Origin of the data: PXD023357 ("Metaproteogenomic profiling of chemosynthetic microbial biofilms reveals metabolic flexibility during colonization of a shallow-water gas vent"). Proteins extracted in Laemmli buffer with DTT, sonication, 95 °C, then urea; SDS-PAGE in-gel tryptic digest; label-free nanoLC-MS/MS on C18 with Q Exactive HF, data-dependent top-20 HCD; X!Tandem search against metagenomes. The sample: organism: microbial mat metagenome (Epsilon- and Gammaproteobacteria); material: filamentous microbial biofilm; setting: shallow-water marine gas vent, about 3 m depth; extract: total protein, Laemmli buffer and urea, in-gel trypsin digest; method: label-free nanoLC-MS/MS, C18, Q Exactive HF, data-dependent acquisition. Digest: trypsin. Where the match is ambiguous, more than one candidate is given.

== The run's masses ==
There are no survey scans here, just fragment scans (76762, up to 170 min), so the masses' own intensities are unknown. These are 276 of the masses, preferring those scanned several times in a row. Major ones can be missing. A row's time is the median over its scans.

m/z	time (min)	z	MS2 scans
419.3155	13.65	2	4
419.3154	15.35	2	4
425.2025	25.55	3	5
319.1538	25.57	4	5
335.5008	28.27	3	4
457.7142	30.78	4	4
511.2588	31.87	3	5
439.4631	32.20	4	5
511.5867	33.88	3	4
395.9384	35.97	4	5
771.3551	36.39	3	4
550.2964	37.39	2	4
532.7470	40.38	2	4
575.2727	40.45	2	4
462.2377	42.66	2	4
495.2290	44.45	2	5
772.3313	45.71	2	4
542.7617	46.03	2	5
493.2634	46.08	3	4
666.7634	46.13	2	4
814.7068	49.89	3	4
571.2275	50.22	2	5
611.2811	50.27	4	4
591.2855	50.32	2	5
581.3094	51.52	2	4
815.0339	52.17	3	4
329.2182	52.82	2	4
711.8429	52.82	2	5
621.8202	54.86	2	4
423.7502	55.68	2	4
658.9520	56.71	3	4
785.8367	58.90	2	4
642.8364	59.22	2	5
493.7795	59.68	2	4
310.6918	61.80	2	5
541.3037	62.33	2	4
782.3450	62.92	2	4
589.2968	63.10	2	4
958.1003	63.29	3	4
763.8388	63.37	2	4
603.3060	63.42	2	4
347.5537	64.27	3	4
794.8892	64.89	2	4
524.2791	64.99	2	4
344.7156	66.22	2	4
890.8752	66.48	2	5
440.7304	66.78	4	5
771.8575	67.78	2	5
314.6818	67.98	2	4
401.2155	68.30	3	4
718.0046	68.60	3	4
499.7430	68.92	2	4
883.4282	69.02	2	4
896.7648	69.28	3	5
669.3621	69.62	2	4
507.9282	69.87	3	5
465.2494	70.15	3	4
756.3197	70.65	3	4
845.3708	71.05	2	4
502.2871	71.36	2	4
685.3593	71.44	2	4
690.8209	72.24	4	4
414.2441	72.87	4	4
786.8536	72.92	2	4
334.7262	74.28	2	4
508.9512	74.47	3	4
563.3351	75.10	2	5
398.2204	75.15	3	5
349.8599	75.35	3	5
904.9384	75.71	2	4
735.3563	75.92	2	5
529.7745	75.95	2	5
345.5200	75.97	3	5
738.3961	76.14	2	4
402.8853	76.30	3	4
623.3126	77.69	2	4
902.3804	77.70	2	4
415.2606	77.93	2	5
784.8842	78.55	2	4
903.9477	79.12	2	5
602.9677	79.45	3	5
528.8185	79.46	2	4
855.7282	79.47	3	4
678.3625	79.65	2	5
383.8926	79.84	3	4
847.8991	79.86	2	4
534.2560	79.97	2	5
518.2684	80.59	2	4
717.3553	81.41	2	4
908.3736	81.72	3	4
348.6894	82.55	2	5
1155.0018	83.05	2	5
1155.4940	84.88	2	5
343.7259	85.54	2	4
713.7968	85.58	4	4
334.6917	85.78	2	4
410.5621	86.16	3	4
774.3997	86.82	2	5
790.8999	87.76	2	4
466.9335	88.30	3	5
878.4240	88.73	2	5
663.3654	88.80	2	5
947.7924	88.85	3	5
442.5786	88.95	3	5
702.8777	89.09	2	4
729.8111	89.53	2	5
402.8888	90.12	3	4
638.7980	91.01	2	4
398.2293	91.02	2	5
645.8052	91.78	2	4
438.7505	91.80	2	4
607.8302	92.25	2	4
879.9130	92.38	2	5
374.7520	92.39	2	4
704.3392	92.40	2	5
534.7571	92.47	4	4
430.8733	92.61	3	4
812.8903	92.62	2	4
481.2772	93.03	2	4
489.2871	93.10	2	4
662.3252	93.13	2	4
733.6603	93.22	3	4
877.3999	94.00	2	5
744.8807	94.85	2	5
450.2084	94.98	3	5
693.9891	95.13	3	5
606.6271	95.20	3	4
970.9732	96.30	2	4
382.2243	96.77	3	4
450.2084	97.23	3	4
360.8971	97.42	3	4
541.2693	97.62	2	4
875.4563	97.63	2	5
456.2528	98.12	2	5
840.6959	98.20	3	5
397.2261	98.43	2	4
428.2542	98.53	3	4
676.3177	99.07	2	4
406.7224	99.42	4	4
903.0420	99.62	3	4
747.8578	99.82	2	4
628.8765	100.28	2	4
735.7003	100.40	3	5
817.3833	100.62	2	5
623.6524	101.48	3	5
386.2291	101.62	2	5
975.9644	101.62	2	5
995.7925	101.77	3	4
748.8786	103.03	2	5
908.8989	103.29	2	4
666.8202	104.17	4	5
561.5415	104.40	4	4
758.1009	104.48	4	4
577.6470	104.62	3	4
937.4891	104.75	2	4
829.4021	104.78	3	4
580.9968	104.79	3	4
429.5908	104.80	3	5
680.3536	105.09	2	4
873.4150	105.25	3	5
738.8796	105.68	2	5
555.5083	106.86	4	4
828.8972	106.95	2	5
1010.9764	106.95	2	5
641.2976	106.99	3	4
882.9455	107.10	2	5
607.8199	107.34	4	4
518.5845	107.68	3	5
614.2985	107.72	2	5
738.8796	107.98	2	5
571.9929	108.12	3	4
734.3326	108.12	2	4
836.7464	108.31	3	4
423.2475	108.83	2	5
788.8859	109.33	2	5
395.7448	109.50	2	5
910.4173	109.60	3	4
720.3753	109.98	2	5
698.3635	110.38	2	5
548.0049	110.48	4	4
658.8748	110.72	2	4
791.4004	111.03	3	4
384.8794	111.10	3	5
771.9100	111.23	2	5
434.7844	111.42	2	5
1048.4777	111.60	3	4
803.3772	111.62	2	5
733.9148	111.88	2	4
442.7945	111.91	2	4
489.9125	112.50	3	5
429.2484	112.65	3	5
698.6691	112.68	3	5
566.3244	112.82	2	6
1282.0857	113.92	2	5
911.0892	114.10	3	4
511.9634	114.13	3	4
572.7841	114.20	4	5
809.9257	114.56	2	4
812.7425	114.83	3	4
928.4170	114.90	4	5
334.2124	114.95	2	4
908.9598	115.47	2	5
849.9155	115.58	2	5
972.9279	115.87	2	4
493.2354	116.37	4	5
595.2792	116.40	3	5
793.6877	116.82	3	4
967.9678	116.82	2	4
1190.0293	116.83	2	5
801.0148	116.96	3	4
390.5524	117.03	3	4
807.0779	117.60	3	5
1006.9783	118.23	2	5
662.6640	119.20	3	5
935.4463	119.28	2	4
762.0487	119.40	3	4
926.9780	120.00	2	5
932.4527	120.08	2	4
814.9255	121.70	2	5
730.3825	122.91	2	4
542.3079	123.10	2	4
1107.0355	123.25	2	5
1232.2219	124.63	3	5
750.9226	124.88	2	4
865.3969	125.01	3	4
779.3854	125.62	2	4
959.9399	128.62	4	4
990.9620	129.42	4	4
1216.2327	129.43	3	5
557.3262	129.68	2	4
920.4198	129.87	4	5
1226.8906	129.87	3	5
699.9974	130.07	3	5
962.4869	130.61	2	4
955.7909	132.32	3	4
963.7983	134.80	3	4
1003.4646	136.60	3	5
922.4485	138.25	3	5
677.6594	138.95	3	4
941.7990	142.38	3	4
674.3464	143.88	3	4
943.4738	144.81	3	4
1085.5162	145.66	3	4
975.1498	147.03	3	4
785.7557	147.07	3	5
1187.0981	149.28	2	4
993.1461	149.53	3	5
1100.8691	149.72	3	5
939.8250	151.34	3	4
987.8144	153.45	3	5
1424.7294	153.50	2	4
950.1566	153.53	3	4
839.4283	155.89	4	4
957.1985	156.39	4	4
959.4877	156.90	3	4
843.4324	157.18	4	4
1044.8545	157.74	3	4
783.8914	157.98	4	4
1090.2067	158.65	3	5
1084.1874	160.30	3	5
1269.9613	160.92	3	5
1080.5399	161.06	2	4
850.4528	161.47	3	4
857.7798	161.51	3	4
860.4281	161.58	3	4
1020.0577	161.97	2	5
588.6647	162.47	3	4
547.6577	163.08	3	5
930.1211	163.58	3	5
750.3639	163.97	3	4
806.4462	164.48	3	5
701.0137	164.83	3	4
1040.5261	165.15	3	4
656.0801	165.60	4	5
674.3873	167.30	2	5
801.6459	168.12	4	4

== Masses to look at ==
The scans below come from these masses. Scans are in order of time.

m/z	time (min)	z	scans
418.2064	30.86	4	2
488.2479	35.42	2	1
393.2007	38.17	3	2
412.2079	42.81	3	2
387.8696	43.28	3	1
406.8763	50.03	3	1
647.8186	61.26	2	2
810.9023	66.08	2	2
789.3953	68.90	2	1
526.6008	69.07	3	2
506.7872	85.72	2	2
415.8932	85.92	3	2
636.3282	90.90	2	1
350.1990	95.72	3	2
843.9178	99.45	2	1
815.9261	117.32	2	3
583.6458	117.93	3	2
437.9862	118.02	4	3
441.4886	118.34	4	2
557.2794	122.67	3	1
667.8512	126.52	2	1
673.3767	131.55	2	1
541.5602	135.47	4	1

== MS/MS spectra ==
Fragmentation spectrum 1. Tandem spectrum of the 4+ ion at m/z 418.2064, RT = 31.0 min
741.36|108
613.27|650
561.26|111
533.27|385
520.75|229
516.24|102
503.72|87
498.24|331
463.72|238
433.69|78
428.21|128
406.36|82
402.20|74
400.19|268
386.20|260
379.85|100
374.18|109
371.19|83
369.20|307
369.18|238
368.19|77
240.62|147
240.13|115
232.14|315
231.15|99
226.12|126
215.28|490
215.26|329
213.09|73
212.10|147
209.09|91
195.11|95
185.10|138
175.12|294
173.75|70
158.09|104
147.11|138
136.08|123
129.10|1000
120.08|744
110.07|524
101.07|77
Sequence: KEQFPNANKDEHGR (99%)
Peak annotations: 175.12: y1; 232.14: y2; 369.20: y3; 185.10: y3^2; 498.24: y4; 613.27: y5; 741.36: y6; 371.19: y6^2; 428.21: y7^2; 463.72: y8^2; 520.75: y9^2; 379.85: y10^3; 386.20: b3; 533.27: b4; 158.09: y1-NH3; 240.62: y4-H2O^2; 240.13: b2-H2O; 368.19: b3-H2O; 369.18: b3-NH3; 516.24: b4-NH3; 212.10: PN internal; 101.07: imm. Q; 110.07: imm. H; 120.08: imm. F

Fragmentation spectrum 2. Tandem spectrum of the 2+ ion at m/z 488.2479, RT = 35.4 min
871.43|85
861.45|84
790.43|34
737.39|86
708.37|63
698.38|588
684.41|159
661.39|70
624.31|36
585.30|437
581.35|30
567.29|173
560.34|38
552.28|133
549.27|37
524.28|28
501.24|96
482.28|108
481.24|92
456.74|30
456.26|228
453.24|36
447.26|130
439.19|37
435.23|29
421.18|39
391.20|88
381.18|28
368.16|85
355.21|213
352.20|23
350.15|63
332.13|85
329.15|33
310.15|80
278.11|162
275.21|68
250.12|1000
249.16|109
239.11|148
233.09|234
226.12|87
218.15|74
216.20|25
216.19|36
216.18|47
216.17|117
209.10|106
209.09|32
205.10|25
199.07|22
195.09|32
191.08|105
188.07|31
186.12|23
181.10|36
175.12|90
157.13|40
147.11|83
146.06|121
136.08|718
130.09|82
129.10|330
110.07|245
Sequence: NYIETHAK (99%)
Peak annotations: 147.11: y1; 218.15: y2; 355.21: y3; 456.26: y4; 585.30: y5; 698.38: y6; 861.45: y7; 278.11: b2; 391.20: b3; 129.10: y1-H2O; 130.09: y1-NH3; 567.29: y5-H2O; 250.12: a2; 209.10: HA internal; 239.11: TH internal; 310.15: THA internal; 350.15: ETH-H2O internal; 368.16: ETH internal; 439.19: ETHA internal; 481.24: IETH internal; 110.07: imm. H; 136.08: imm. Y

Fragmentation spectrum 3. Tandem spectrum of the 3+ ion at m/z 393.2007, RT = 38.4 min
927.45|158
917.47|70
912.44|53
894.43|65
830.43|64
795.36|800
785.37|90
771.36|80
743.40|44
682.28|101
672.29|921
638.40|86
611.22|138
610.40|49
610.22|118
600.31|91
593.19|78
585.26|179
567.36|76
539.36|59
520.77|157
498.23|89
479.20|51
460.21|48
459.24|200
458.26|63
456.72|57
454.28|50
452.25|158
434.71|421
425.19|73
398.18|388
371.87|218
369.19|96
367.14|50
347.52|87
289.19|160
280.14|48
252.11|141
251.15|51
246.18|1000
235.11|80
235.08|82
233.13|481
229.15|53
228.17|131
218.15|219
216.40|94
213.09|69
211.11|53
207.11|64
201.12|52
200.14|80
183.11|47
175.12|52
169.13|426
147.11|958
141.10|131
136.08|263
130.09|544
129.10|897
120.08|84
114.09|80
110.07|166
Sequence: M(ox)ISSERPDVK (99%)
Peak annotations: 147.11: y1; 246.18: y2; 458.26: y4; 743.40: y6; 830.43: y7; 917.47: y8; 459.24: y8^2; 129.10: y1-H2O; 130.09: y1-NH3; 228.17: y2-H2O; 229.15: y2-NH3; 233.13: a2; 371.87: precursor-CH4SO^3; 369.19: RPD internal; 460.21: SSER internal; 498.23: ERPD internal

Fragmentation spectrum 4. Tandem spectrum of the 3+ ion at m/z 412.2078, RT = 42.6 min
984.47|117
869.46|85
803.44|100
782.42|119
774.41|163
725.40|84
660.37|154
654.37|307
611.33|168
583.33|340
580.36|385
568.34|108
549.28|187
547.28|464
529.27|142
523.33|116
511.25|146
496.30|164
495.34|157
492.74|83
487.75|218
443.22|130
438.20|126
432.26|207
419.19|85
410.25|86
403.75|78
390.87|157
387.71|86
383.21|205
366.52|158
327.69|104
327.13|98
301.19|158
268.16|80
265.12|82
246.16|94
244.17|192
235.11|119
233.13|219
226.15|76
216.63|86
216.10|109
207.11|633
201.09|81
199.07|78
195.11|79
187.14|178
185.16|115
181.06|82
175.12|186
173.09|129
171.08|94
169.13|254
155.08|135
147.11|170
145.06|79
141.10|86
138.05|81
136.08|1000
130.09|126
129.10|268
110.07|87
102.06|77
Sequence: M(ox)LAENIDREK (99%)
Peak annotations: 147.11: y1; 432.26: y3; 216.63: y3^2; 547.28: y4; 660.37: y5; 774.41: y6; 387.71: y6^2; 487.75: y8^2; 129.10: y1-H2O; 130.09: y1-NH3; 529.27: y4-H2O; 443.22: y7-H2O^2; 268.16: b3-CH4SO; 511.25: b5-CH4SO; 233.13: a2; 390.87: precursor-CH4SO^3; 102.06: imm. E

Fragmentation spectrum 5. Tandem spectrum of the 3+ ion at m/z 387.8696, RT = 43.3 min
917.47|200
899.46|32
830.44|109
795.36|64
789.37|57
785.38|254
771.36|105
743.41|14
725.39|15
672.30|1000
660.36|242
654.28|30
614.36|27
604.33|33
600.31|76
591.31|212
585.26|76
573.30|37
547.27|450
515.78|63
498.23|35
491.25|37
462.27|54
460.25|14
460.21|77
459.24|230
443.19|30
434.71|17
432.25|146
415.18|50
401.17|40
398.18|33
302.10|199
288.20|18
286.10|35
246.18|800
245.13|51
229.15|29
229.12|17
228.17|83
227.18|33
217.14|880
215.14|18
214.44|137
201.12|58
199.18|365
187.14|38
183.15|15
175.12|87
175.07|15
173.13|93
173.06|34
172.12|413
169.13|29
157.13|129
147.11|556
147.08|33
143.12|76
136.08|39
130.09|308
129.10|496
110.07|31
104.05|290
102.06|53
Compared with scan 3, this peptide measures about 15.99 Da lighter. The peaks in common include that scan's y1, y2, y6, y7, y8 and y8^2.
Sequence: MISSERPDVK (99%)
Peak annotations: 147.11: y1; 246.18: y2; 614.36: y5; 743.41: y6; 830.44: y7; 917.47: y8; 459.24: y8^2; 515.78: y9^2; 245.13: b2; 129.10: y1-H2O; 130.09: y1-NH3; 228.17: y2-H2O; 229.15: y2-NH3; 725.39: y6-H2O; 899.46: y8-H2O; 217.14: a2; 460.21: SSER internal; 498.23: ERPD internal; 102.06: imm. E; 104.05: imm. M

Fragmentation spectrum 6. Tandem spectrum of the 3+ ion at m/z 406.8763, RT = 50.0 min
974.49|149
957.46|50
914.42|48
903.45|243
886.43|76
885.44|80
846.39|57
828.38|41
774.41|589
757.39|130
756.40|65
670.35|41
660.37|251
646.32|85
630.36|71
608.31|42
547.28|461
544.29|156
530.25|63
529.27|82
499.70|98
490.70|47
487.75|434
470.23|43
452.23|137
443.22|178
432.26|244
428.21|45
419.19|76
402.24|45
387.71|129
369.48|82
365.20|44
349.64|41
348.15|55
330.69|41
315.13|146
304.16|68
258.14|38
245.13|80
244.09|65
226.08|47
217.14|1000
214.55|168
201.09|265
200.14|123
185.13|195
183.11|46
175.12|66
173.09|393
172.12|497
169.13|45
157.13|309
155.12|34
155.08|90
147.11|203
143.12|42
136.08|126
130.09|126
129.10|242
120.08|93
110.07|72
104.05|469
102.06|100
Compared with scan 4, the neutral mass is about 15.99 Da lighter. Recurring here: that scan's y1, y3, y4, y5, y6, y6^2 and y8^2.
Sequence: MLAENIDREK (99%)
Peak annotations: 147.11: y1; 432.26: y3; 547.28: y4; 660.37: y5; 330.69: y5^2; 774.41: y6; 387.71: y6^2; 903.45: y7; 452.23: y7^2; 974.49: y8; 487.75: y8^2; 544.29: y9^2; 245.13: b2; 129.10: y1-H2O; 130.09: y1-NH3; 258.14: y2-H2O; 529.27: y4-H2O; 530.25: y4-NH3; 756.40: y6-H2O; 757.39: y6-NH3; 885.44: y7-H2O; 886.43: y7-NH3; 443.22: y7-H2O^2; 957.46: y8-NH3; 217.14: a2; 157.13: LA-CO internal; 173.09: AE-CO internal; 185.13: LA internal; 201.09: AE internal; 226.08: EN-H2O internal; 244.09: EN internal; 315.13: AEN internal; 428.21: LAEN internal; 102.06: imm. E; 104.05: imm. M

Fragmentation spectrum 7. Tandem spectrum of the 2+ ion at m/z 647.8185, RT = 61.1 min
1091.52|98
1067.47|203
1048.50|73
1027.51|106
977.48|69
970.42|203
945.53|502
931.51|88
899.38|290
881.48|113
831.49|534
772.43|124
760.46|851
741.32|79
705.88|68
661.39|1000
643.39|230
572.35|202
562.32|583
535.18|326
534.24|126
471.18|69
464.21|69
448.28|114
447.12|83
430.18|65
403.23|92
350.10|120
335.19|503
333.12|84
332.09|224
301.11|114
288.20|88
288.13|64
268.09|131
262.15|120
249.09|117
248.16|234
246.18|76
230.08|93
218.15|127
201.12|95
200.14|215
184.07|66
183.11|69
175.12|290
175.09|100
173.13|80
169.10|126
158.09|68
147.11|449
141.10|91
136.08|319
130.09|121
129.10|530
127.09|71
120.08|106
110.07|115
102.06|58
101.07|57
Sequence: DSM(ox)NAVVNISTK (99%)
Peak annotations: 147.11: y1; 248.16: y2; 335.19: y3; 448.28: y4; 562.32: y5; 661.39: y6; 760.46: y7; 831.49: y8; 945.53: y9; 350.10: b3; 535.18: b5; 129.10: y1-H2O; 130.09: y1-NH3; 332.09: b3-H2O; 447.12: b4-NH3; 471.18: b5-CH4SO; 173.13: IS-CO internal; 183.11: IS-H2O internal; 201.12: IS internal; 333.12: M(ox)NA internal

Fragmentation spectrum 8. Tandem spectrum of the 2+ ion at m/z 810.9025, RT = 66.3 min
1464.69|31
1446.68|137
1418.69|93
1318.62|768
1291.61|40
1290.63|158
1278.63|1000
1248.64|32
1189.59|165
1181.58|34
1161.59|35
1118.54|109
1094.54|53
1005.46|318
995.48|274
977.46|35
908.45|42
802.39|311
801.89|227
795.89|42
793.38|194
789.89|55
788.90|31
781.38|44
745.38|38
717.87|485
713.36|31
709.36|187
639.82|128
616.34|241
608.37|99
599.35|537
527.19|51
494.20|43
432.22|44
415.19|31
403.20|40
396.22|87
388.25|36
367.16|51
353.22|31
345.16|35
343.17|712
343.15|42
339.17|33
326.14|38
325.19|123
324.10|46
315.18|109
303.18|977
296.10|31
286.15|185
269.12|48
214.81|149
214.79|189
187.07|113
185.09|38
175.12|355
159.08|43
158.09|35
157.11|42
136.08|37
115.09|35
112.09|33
Sequence: GERPSVSYELAEQR (99%)
Peak annotations: 175.12: y1; 303.18: y2; 432.22: y3; 616.34: y5; 745.38: y6; 908.45: y7; 995.48: y8; 1094.54: y9; 1181.58: y10; 1278.63: y11; 639.82: y11^2; 717.87: y12^2; 187.07: b2; 343.17: b3; 713.36: b7; 1005.46: b9; 1118.54: b10; 1189.59: b11; 1318.62: b12; 1446.68: b13; 157.11: y1-H2O; 158.09: y1-NH3; 286.15: y2-NH3; 415.19: y3-NH3; 977.46: y8-H2O; 709.36: y12-NH3^2; 326.14: b3-NH3; 159.08: a2; 315.18: a3; 1161.59: a11; 1290.63: a12; 1418.69: a13; 801.89: precursor-H2O^2; 802.39: precursor-NH3^2; 185.09: PS internal; 112.09: imm. R-NH3; 136.08: imm. Y

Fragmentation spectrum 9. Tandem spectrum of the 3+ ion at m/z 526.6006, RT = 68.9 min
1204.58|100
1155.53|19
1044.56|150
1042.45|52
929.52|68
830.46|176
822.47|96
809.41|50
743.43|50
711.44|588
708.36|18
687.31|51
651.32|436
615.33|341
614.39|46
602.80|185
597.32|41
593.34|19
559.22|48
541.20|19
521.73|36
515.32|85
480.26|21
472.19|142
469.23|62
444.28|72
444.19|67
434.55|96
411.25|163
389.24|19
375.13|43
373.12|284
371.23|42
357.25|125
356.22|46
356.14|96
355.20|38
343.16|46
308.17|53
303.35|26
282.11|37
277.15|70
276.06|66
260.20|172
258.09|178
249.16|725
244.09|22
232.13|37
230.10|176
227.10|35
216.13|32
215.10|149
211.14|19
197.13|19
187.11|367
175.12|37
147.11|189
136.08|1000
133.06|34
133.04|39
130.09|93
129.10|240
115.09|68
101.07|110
Sequence: LYPC(cam)DVSKPEEIK (99%)
Peak annotations: 147.11: y1; 260.20: y2; 389.24: y3; 615.33: y5; 308.17: y5^2; 743.43: y6; 830.46: y7; 929.52: y8; 1044.56: y9; 1204.58: y10; 602.80: y10^2; 651.32: y11^2; 434.55: y11^3; 277.15: b2; 129.10: y1-H2O; 130.09: y1-NH3; 371.23: y3-H2O; 597.32: y5-H2O; 249.16: a2; 187.11: VS internal; 215.10: DV internal; 216.13: SK internal; 227.10: PE internal; 230.10: PC(cam)-CO internal; 258.09: PC(cam) internal; 276.06: C(cam)D internal; 355.20: KPE internal; 356.14: PEE internal; 373.12: PC(cam)D internal; 375.13: C(cam)DV internal; 469.23: PEEI internal; 472.19: PC(cam)DV internal; 559.22: PC(cam)DVS internal; 687.31: PC(cam)DVSK internal; 133.04: imm. C(cam); 136.08: imm. Y

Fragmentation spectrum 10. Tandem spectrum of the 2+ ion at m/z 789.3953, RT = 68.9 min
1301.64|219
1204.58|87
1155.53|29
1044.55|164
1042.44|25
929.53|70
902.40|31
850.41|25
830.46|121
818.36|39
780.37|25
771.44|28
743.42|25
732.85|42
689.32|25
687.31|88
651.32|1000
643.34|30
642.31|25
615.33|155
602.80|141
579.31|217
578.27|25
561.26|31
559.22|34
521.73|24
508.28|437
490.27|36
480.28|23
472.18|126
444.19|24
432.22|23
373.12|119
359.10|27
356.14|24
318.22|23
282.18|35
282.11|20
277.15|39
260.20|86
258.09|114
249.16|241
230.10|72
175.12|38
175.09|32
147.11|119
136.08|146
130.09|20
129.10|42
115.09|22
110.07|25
The same neutral mass as scan 9, at another charge and at about the same time. Shared peaks include scan 9's y5, y6, y7, y8, y9, y10, y10^2 and y11^2.
Sequence: LYPC(cam)DVSKPEEIK (99%)
Peak annotations: 147.11: y1; 260.20: y2; 615.33: y5; 743.42: y6; 830.46: y7; 929.53: y8; 1044.55: y9; 1204.58: y10; 602.80: y10^2; 1301.64: y11; 651.32: y11^2; 732.85: y12^2; 277.15: b2; 129.10: y1-H2O; 130.09: y1-NH3; 642.31: y11-H2O^2; 249.16: a2; 230.10: PC(cam)-CO internal; 258.09: PC(cam) internal; 356.14: PEE internal; 373.12: PC(cam)D internal; 472.18: PC(cam)DV internal; 559.22: PC(cam)DVS internal; 687.31: PC(cam)DVSK internal; 136.08: imm. Y

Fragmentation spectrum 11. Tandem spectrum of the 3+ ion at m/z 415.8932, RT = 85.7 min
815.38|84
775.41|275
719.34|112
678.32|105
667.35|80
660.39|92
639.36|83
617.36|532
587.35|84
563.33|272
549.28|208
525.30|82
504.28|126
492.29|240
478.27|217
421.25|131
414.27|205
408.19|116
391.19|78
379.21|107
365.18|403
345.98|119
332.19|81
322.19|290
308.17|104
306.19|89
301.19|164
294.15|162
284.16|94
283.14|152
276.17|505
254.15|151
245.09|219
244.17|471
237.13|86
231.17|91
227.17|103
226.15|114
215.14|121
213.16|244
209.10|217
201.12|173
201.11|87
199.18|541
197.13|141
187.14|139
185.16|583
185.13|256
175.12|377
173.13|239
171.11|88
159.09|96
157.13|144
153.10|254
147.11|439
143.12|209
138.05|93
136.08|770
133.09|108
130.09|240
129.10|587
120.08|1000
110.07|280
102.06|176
Sequence: IAHVAFEIAM(ox)K (99%)
Peak annotations: 147.11: y1; 294.15: y2; 365.18: y3; 478.27: y4; 185.13: b2; 322.19: b3; 421.25: b4; 492.29: b5; 639.36: b6; 129.10: y1-H2O; 130.09: y1-NH3; 301.19: y3-CH4SO; 414.27: y4-CH4SO; 157.13: a2; 308.17: AHV internal; 379.21: AHVA internal; 102.06: imm. E; 110.07: imm. H; 120.08: imm. F

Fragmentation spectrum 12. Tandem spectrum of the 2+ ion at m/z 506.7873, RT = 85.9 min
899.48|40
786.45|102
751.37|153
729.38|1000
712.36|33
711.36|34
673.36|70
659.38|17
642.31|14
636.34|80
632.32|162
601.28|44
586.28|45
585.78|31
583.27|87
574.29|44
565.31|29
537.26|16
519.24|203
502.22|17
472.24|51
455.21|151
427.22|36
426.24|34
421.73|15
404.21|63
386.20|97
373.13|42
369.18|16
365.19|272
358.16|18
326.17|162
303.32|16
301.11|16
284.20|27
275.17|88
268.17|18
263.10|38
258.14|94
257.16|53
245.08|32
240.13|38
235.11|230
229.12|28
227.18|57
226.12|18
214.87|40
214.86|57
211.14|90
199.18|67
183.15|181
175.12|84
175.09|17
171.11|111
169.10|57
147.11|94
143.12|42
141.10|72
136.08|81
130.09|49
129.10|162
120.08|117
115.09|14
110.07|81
Sequence: LGIPLDEQK (99%)
Peak annotations: 147.11: y1; 275.17: y2; 404.21: y3; 519.24: y4; 632.32: y5; 729.38: y6; 365.19: y6^2; 421.73: y7^2; 899.48: y8; 171.11: b2; 284.20: b3; 129.10: y1-H2O; 130.09: y1-NH3; 257.16: y2-H2O; 258.14: y2-NH3; 386.20: y3-H2O; 502.22: y4-NH3; 711.36: y6-H2O; 712.36: y6-NH3; 143.12: a2; 183.15: IP-CO internal; 211.14: IP internal; 229.12: LD internal; 245.08: DE internal; 268.17: GIP internal; 326.17: PLD internal; 358.16: LDE internal; 373.13: DEQ internal; 455.21: PLDE internal; 583.27: PLDEQ internal

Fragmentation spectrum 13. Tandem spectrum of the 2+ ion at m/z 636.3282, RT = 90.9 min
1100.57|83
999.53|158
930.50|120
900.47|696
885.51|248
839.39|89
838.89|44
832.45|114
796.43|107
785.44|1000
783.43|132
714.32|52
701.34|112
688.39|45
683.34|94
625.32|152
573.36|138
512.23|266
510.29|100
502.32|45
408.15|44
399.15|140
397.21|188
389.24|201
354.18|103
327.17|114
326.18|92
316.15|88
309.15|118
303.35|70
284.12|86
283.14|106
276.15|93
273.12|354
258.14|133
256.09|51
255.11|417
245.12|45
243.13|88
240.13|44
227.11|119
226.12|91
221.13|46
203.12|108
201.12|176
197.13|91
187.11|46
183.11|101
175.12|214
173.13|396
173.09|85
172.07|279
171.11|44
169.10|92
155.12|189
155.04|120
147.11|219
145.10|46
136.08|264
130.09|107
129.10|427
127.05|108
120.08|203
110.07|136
Sequence: GNTVDPDALIEK (80%); else GNTVDPDAIIEK (20%)
Peak annotations, taking the likeliest candidate: 147.11: y1; 276.15: y2; 389.24: y3; 502.32: y4; 573.36: y5; 688.39: y6; 785.44: y7; 900.47: y8; 999.53: y9; 1100.57: y10; 172.07: b2; 273.12: b3; 129.10: y1-H2O; 130.09: y1-NH3; 258.14: y2-H2O; 155.04: b2-NH3; 255.11: b3-H2O; 256.09: b3-NH3; 354.18: b4-H2O; 245.12: a3; 173.13: TV-CO internal; 183.11: TV-H2O internal; 201.12: TV internal; 243.13: IE internal; 284.12: PDA internal; 316.15: TVD internal; 397.21: PDAL internal; 399.15: DPDA internal; 510.29: PDALI internal

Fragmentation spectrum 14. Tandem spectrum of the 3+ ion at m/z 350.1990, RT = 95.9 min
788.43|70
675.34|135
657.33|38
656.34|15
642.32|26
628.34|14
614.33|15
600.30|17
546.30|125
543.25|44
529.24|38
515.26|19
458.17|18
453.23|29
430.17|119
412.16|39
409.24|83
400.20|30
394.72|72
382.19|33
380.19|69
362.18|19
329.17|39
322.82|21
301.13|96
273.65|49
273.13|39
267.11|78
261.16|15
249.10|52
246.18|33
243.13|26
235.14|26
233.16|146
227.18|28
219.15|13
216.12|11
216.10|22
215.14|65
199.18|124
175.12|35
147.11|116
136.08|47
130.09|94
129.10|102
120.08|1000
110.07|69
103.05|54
Sequence: FLLEHYVK (95%)
Peak annotations: 147.11: y1; 246.18: y2; 409.24: y3; 546.30: y4; 273.65: y4^2; 675.34: y5; 788.43: y6; 394.72: y6^2; 261.16: b2; 129.10: y1-H2O; 130.09: y1-NH3; 657.33: y5-H2O; 329.17: y5-H2O^2; 233.16: a2; 199.18: LL-CO internal; 215.14: LE-CO internal; 227.18: LL internal; 243.13: LE internal; 249.10: EH-H2O internal; 267.11: EH internal; 273.13: HY-CO internal; 301.13: HY internal; 362.18: LEH-H2O internal; 380.19: LEH internal; 400.20: HYV internal; 412.16: EHY-H2O internal; 430.17: EHY internal; 529.24: EHYV internal; 543.25: LEHY internal; 110.07: imm. H; 120.08: imm. F; 136.08: imm. Y

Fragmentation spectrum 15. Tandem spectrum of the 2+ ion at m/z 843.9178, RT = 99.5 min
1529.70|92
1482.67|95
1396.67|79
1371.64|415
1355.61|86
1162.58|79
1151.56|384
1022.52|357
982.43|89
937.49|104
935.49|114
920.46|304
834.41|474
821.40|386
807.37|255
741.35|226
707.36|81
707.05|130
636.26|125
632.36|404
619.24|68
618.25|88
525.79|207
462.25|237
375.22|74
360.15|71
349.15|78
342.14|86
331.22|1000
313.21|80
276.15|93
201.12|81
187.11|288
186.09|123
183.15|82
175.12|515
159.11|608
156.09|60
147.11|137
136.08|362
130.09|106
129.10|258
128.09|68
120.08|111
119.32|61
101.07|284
Sequence: SVQGYESTAMGLSVEK via the M+1 peak (90%)
Peak annotations: 147.11: y1; 276.15: y2; 375.22: y3; 462.25: y4; 632.36: y6; 935.49: y9; 1022.52: y10; 1151.56: y11; 1371.64: y13; 187.11: b2; 129.10: y1-H2O; 130.09: y1-NH3; 1482.67: y14-NH3; 741.35: y14-H2O^2; 159.11: a2; 834.41: precursor-H2O^2; 186.09: QG internal; 201.12: LS internal; 349.15: QGY internal; 101.07: imm. Q; 136.08: imm. Y

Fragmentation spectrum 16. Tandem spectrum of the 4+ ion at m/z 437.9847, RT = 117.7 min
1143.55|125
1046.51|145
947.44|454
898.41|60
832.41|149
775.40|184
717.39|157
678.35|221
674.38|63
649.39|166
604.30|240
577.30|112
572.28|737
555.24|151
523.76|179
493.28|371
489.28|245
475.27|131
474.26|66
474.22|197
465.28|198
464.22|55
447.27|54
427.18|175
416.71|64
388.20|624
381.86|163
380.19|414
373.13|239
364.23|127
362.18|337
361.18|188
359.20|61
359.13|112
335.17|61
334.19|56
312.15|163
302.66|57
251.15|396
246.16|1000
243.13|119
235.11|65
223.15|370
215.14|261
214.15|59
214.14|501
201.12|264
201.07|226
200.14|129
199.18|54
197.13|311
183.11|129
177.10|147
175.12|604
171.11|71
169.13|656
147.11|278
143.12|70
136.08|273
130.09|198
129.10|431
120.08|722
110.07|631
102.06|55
Sequence: IEIHIPVDDLDKDAR (98%)
Peak annotations: 175.12: y1; 246.16: y2; 361.18: y3; 489.28: y4; 604.30: y5; 302.66: y5^2; 717.39: y6; 359.20: y6^2; 832.41: y7; 416.71: y7^2; 947.44: y8; 474.22: y8^2; 1046.51: y9; 523.76: y9^2; 1143.55: y10; 572.28: y10^2; 381.86: y10^3; 243.13: b2; 493.28: b4; 475.27: b4-H2O; 215.14: a2; 465.28: a4; 169.13: PV-CO internal; 197.13: PV internal; 223.15: IH-CO internal; 251.15: IH internal; 312.15: PVD internal; 362.18: EIH-H2O internal; 364.23: IHI internal; 380.19: EIH internal; 427.18: PVDD internal; 447.27: HIPV internal; 102.06: imm. E; 110.07: imm. H

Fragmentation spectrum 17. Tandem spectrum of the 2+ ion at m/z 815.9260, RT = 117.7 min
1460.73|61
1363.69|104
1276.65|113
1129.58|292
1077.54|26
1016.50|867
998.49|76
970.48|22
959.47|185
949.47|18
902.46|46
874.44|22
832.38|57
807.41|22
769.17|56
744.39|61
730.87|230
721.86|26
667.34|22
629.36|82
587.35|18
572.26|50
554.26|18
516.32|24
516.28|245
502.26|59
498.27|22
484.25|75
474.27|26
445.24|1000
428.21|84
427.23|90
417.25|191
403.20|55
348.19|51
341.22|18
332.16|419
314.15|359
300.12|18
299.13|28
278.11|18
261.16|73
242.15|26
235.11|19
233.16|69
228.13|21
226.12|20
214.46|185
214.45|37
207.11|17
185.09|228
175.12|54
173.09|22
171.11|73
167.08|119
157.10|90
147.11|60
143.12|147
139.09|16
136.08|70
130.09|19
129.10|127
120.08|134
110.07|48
Sequence: unassigned

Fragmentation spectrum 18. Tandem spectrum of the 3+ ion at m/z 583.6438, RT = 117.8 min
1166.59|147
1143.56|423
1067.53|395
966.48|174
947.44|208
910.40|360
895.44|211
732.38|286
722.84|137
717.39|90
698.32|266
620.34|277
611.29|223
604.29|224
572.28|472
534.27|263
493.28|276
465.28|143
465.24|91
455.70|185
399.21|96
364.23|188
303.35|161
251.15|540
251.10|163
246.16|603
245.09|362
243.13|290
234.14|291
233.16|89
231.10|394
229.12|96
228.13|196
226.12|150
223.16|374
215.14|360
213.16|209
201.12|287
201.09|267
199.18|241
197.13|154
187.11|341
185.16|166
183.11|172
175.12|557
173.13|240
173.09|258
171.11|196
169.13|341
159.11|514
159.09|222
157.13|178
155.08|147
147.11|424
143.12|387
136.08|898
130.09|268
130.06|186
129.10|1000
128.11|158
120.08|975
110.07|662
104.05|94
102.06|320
The same neutral mass as scan 16, in a different charge state and at about the same time. Shared peaks include scan 16's b2, b4, y1, y2, y6, y8, y10 and y10^2.
Sequence: IEIHIPVDDLDKDAR (99%)
Peak annotations: 175.12: y1; 246.16: y2; 717.39: y6; 947.44: y8; 1143.56: y10; 572.28: y10^2; 465.24: y12^3; 243.13: b2; 493.28: b4; 215.14: a2; 465.28: a4; 364.23: IHI internal; 102.06: imm. E; 110.07: imm. H

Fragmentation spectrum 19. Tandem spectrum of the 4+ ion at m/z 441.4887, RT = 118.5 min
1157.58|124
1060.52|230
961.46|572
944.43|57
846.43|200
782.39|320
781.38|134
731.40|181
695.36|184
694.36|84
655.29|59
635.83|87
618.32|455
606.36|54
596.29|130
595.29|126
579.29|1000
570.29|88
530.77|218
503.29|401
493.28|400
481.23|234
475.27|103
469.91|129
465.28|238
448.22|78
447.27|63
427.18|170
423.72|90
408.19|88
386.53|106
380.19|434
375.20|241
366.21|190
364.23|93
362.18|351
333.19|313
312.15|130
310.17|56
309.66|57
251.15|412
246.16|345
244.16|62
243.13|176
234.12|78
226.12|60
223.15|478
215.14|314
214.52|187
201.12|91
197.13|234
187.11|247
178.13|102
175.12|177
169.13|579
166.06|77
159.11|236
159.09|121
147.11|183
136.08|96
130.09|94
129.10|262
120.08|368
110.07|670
Sequence: unidentified

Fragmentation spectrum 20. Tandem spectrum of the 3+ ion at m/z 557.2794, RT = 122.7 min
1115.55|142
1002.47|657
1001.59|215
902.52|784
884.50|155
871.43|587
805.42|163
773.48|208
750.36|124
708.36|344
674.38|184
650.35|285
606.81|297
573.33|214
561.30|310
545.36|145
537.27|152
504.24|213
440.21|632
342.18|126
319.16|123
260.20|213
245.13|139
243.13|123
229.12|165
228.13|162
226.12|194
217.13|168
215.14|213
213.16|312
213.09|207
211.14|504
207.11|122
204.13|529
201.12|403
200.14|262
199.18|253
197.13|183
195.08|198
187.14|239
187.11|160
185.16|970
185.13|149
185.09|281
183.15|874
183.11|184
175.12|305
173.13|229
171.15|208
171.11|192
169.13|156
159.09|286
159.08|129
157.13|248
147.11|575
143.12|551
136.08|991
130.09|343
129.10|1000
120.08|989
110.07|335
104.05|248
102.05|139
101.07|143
Sequence: QTDLPIMYFNKDGK (99%)
Peak annotations: 147.11: y1; 204.13: y2; 319.16: y3; 561.30: y5; 708.36: y6; 871.43: y7; 1002.47: y8; 1115.55: y9; 606.81: y10^2; 129.10: y1-H2O; 130.09: y1-NH3; 187.11: y2-NH3; 213.09: b2-NH3; 440.21: b4-H2O; 537.27: b5-H2O; 650.35: b6-H2O; 101.07: a1; 342.18: PIM internal; 104.05: imm. M; 120.08: imm. F; 136.08: imm. Y

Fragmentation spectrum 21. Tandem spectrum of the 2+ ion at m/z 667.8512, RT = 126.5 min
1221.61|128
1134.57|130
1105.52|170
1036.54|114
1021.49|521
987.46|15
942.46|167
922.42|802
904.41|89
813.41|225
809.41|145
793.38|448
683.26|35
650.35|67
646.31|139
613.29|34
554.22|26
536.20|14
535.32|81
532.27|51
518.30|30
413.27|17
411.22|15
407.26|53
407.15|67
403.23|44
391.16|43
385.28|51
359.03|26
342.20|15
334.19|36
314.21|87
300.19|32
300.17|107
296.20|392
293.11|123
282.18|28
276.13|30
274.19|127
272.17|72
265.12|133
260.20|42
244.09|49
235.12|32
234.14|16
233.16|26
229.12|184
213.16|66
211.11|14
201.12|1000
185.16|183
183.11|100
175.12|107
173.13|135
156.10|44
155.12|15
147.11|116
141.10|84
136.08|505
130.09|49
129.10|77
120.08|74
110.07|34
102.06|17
Sequence: LSLVEFNEEVR (99%)
Peak annotations: 175.12: y1; 274.19: y2; 403.23: y3; 532.27: y4; 646.31: y5; 793.38: y6; 922.42: y7; 1021.49: y8; 1134.57: y9; 1221.61: y10; 201.12: b2; 314.21: b3; 413.27: b4; 904.41: y7-H2O; 183.11: b2-H2O; 296.20: b3-H2O; 173.13: a2; 385.28: a4; 185.16: LV-CO internal; 211.11: VE-H2O internal; 213.16: LV internal; 229.12: VE internal; 244.09: NE internal; 282.18: SLV-H2O internal; 300.19: SLV internal; 342.20: LVE internal; 391.16: EFN internal; 102.06: imm. E; 120.08: imm. F

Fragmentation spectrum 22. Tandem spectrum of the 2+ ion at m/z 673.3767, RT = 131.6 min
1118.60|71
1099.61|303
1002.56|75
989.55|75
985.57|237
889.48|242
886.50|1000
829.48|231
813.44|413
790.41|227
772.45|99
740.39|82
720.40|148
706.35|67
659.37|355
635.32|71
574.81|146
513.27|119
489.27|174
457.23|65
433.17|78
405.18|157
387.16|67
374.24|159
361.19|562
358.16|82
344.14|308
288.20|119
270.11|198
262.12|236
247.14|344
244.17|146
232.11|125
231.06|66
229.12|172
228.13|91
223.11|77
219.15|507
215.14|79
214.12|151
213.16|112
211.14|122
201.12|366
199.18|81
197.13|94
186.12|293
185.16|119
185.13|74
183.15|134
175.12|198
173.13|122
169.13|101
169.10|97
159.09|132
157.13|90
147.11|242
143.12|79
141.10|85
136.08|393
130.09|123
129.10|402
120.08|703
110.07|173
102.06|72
Sequence: VFNVGGLGIDNIK (99%)
Peak annotations: 147.11: y1; 374.24: y3; 489.27: y4; 659.37: y6; 772.45: y7; 829.48: y8; 886.50: y9; 985.57: y10; 1099.61: y11; 247.14: b2; 361.19: b3; 129.10: y1-H2O; 130.09: y1-NH3; 219.15: a2; 186.12: NV-CO internal; 201.12: ID-CO internal; 214.12: NV internal; 228.13: NI internal; 229.12: ID internal; 262.12: FN internal; 120.08: imm. F
Further peaks fit a co-eluting peptide: DDLLVMNADIVK [z=2] - 231.06: b2; 344.14: b3; 457.23: b4; 790.41: y7; 889.48: y8; 1002.56: y9

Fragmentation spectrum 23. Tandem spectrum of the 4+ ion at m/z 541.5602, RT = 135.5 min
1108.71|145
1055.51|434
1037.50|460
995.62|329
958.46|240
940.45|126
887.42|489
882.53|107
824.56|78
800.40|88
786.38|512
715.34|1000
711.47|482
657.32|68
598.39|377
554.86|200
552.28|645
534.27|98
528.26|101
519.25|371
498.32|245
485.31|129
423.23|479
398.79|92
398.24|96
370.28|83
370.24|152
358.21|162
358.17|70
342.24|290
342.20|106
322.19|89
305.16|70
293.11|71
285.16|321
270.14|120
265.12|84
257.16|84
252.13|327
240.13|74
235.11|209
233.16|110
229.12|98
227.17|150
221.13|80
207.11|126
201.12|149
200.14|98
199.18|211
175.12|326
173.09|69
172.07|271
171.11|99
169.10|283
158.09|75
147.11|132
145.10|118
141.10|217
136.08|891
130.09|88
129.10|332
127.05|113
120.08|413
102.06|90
Sequence: KKIDILIGNIPATAYETFR (99%)
Peak annotations: 175.12: y1; 322.19: y2; 423.23: y3; 552.28: y4; 715.34: y5; 358.17: y5^2; 786.38: y6; 887.42: y7; 958.46: y8; 1055.51: y9; 528.26: y9^2; 129.10: b2^2; 370.28: b3; 485.31: b4; 598.39: b5; 711.47: b6; 824.56: b7; 995.62: b9; 498.32: b9^2; 1108.71: b10; 554.86: b10^2; 158.09: y1-NH3; 305.16: y2-NH3; 534.27: y4-H2O; 940.45: y8-H2O; 1037.50: y9-H2O; 519.25: y9-H2O^2; 141.10: PA-CO internal; 145.10: AT-CO internal; 169.10: PA internal; 171.11: IG internal; 172.07: GN internal; 173.09: AT internal; 199.18: IL-CO internal; 201.12: ID-CO internal; 207.11: AY-CO internal; 227.17: IL internal; 229.12: ID internal; 235.11: AY internal; 252.13: PAT-H2O internal; 265.12: YE-CO internal; 270.14: PAT internal; 285.16: IGN internal; 293.11: YE internal; 342.20: IDI internal; 398.24: LIGN internal; 102.06: imm. E; 120.08: imm. F; 136.08: imm. Y

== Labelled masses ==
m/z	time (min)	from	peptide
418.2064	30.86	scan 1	KEQFPNANKDEHGR
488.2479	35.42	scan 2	NYIETHAK
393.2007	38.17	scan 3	M(ox)ISSERPDVK
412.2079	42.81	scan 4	M(ox)LAENIDREK
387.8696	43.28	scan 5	MISSERPDVK
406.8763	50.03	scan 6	MLAENIDREK
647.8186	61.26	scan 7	DSM(ox)NAVVNISTK
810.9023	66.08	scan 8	GERPSVSYELAEQR
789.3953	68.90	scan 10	LYPC(cam)DVSKPEEIK
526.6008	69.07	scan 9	LYPC(cam)DVSKPEEIK
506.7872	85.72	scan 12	LGIPLDEQK
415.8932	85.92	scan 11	IAHVAFEIAM(ox)K
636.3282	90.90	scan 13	GNTVDPDALIEK (I or L uncertain)
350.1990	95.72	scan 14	FLLEHYVK
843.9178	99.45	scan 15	SVQGYESTAMGLSVEK via the M+1 peak
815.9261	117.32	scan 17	no label
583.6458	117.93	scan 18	IEIHIPVDDLDKDAR
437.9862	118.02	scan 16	IEIHIPVDDLDKDAR
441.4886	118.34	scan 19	no label
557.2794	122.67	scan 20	QTDLPIMYFNKDGK
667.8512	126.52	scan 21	LSLVEFNEEVR
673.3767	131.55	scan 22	VFNVGGLGIDNIK
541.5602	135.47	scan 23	KKIDILIGNIPATAYETFR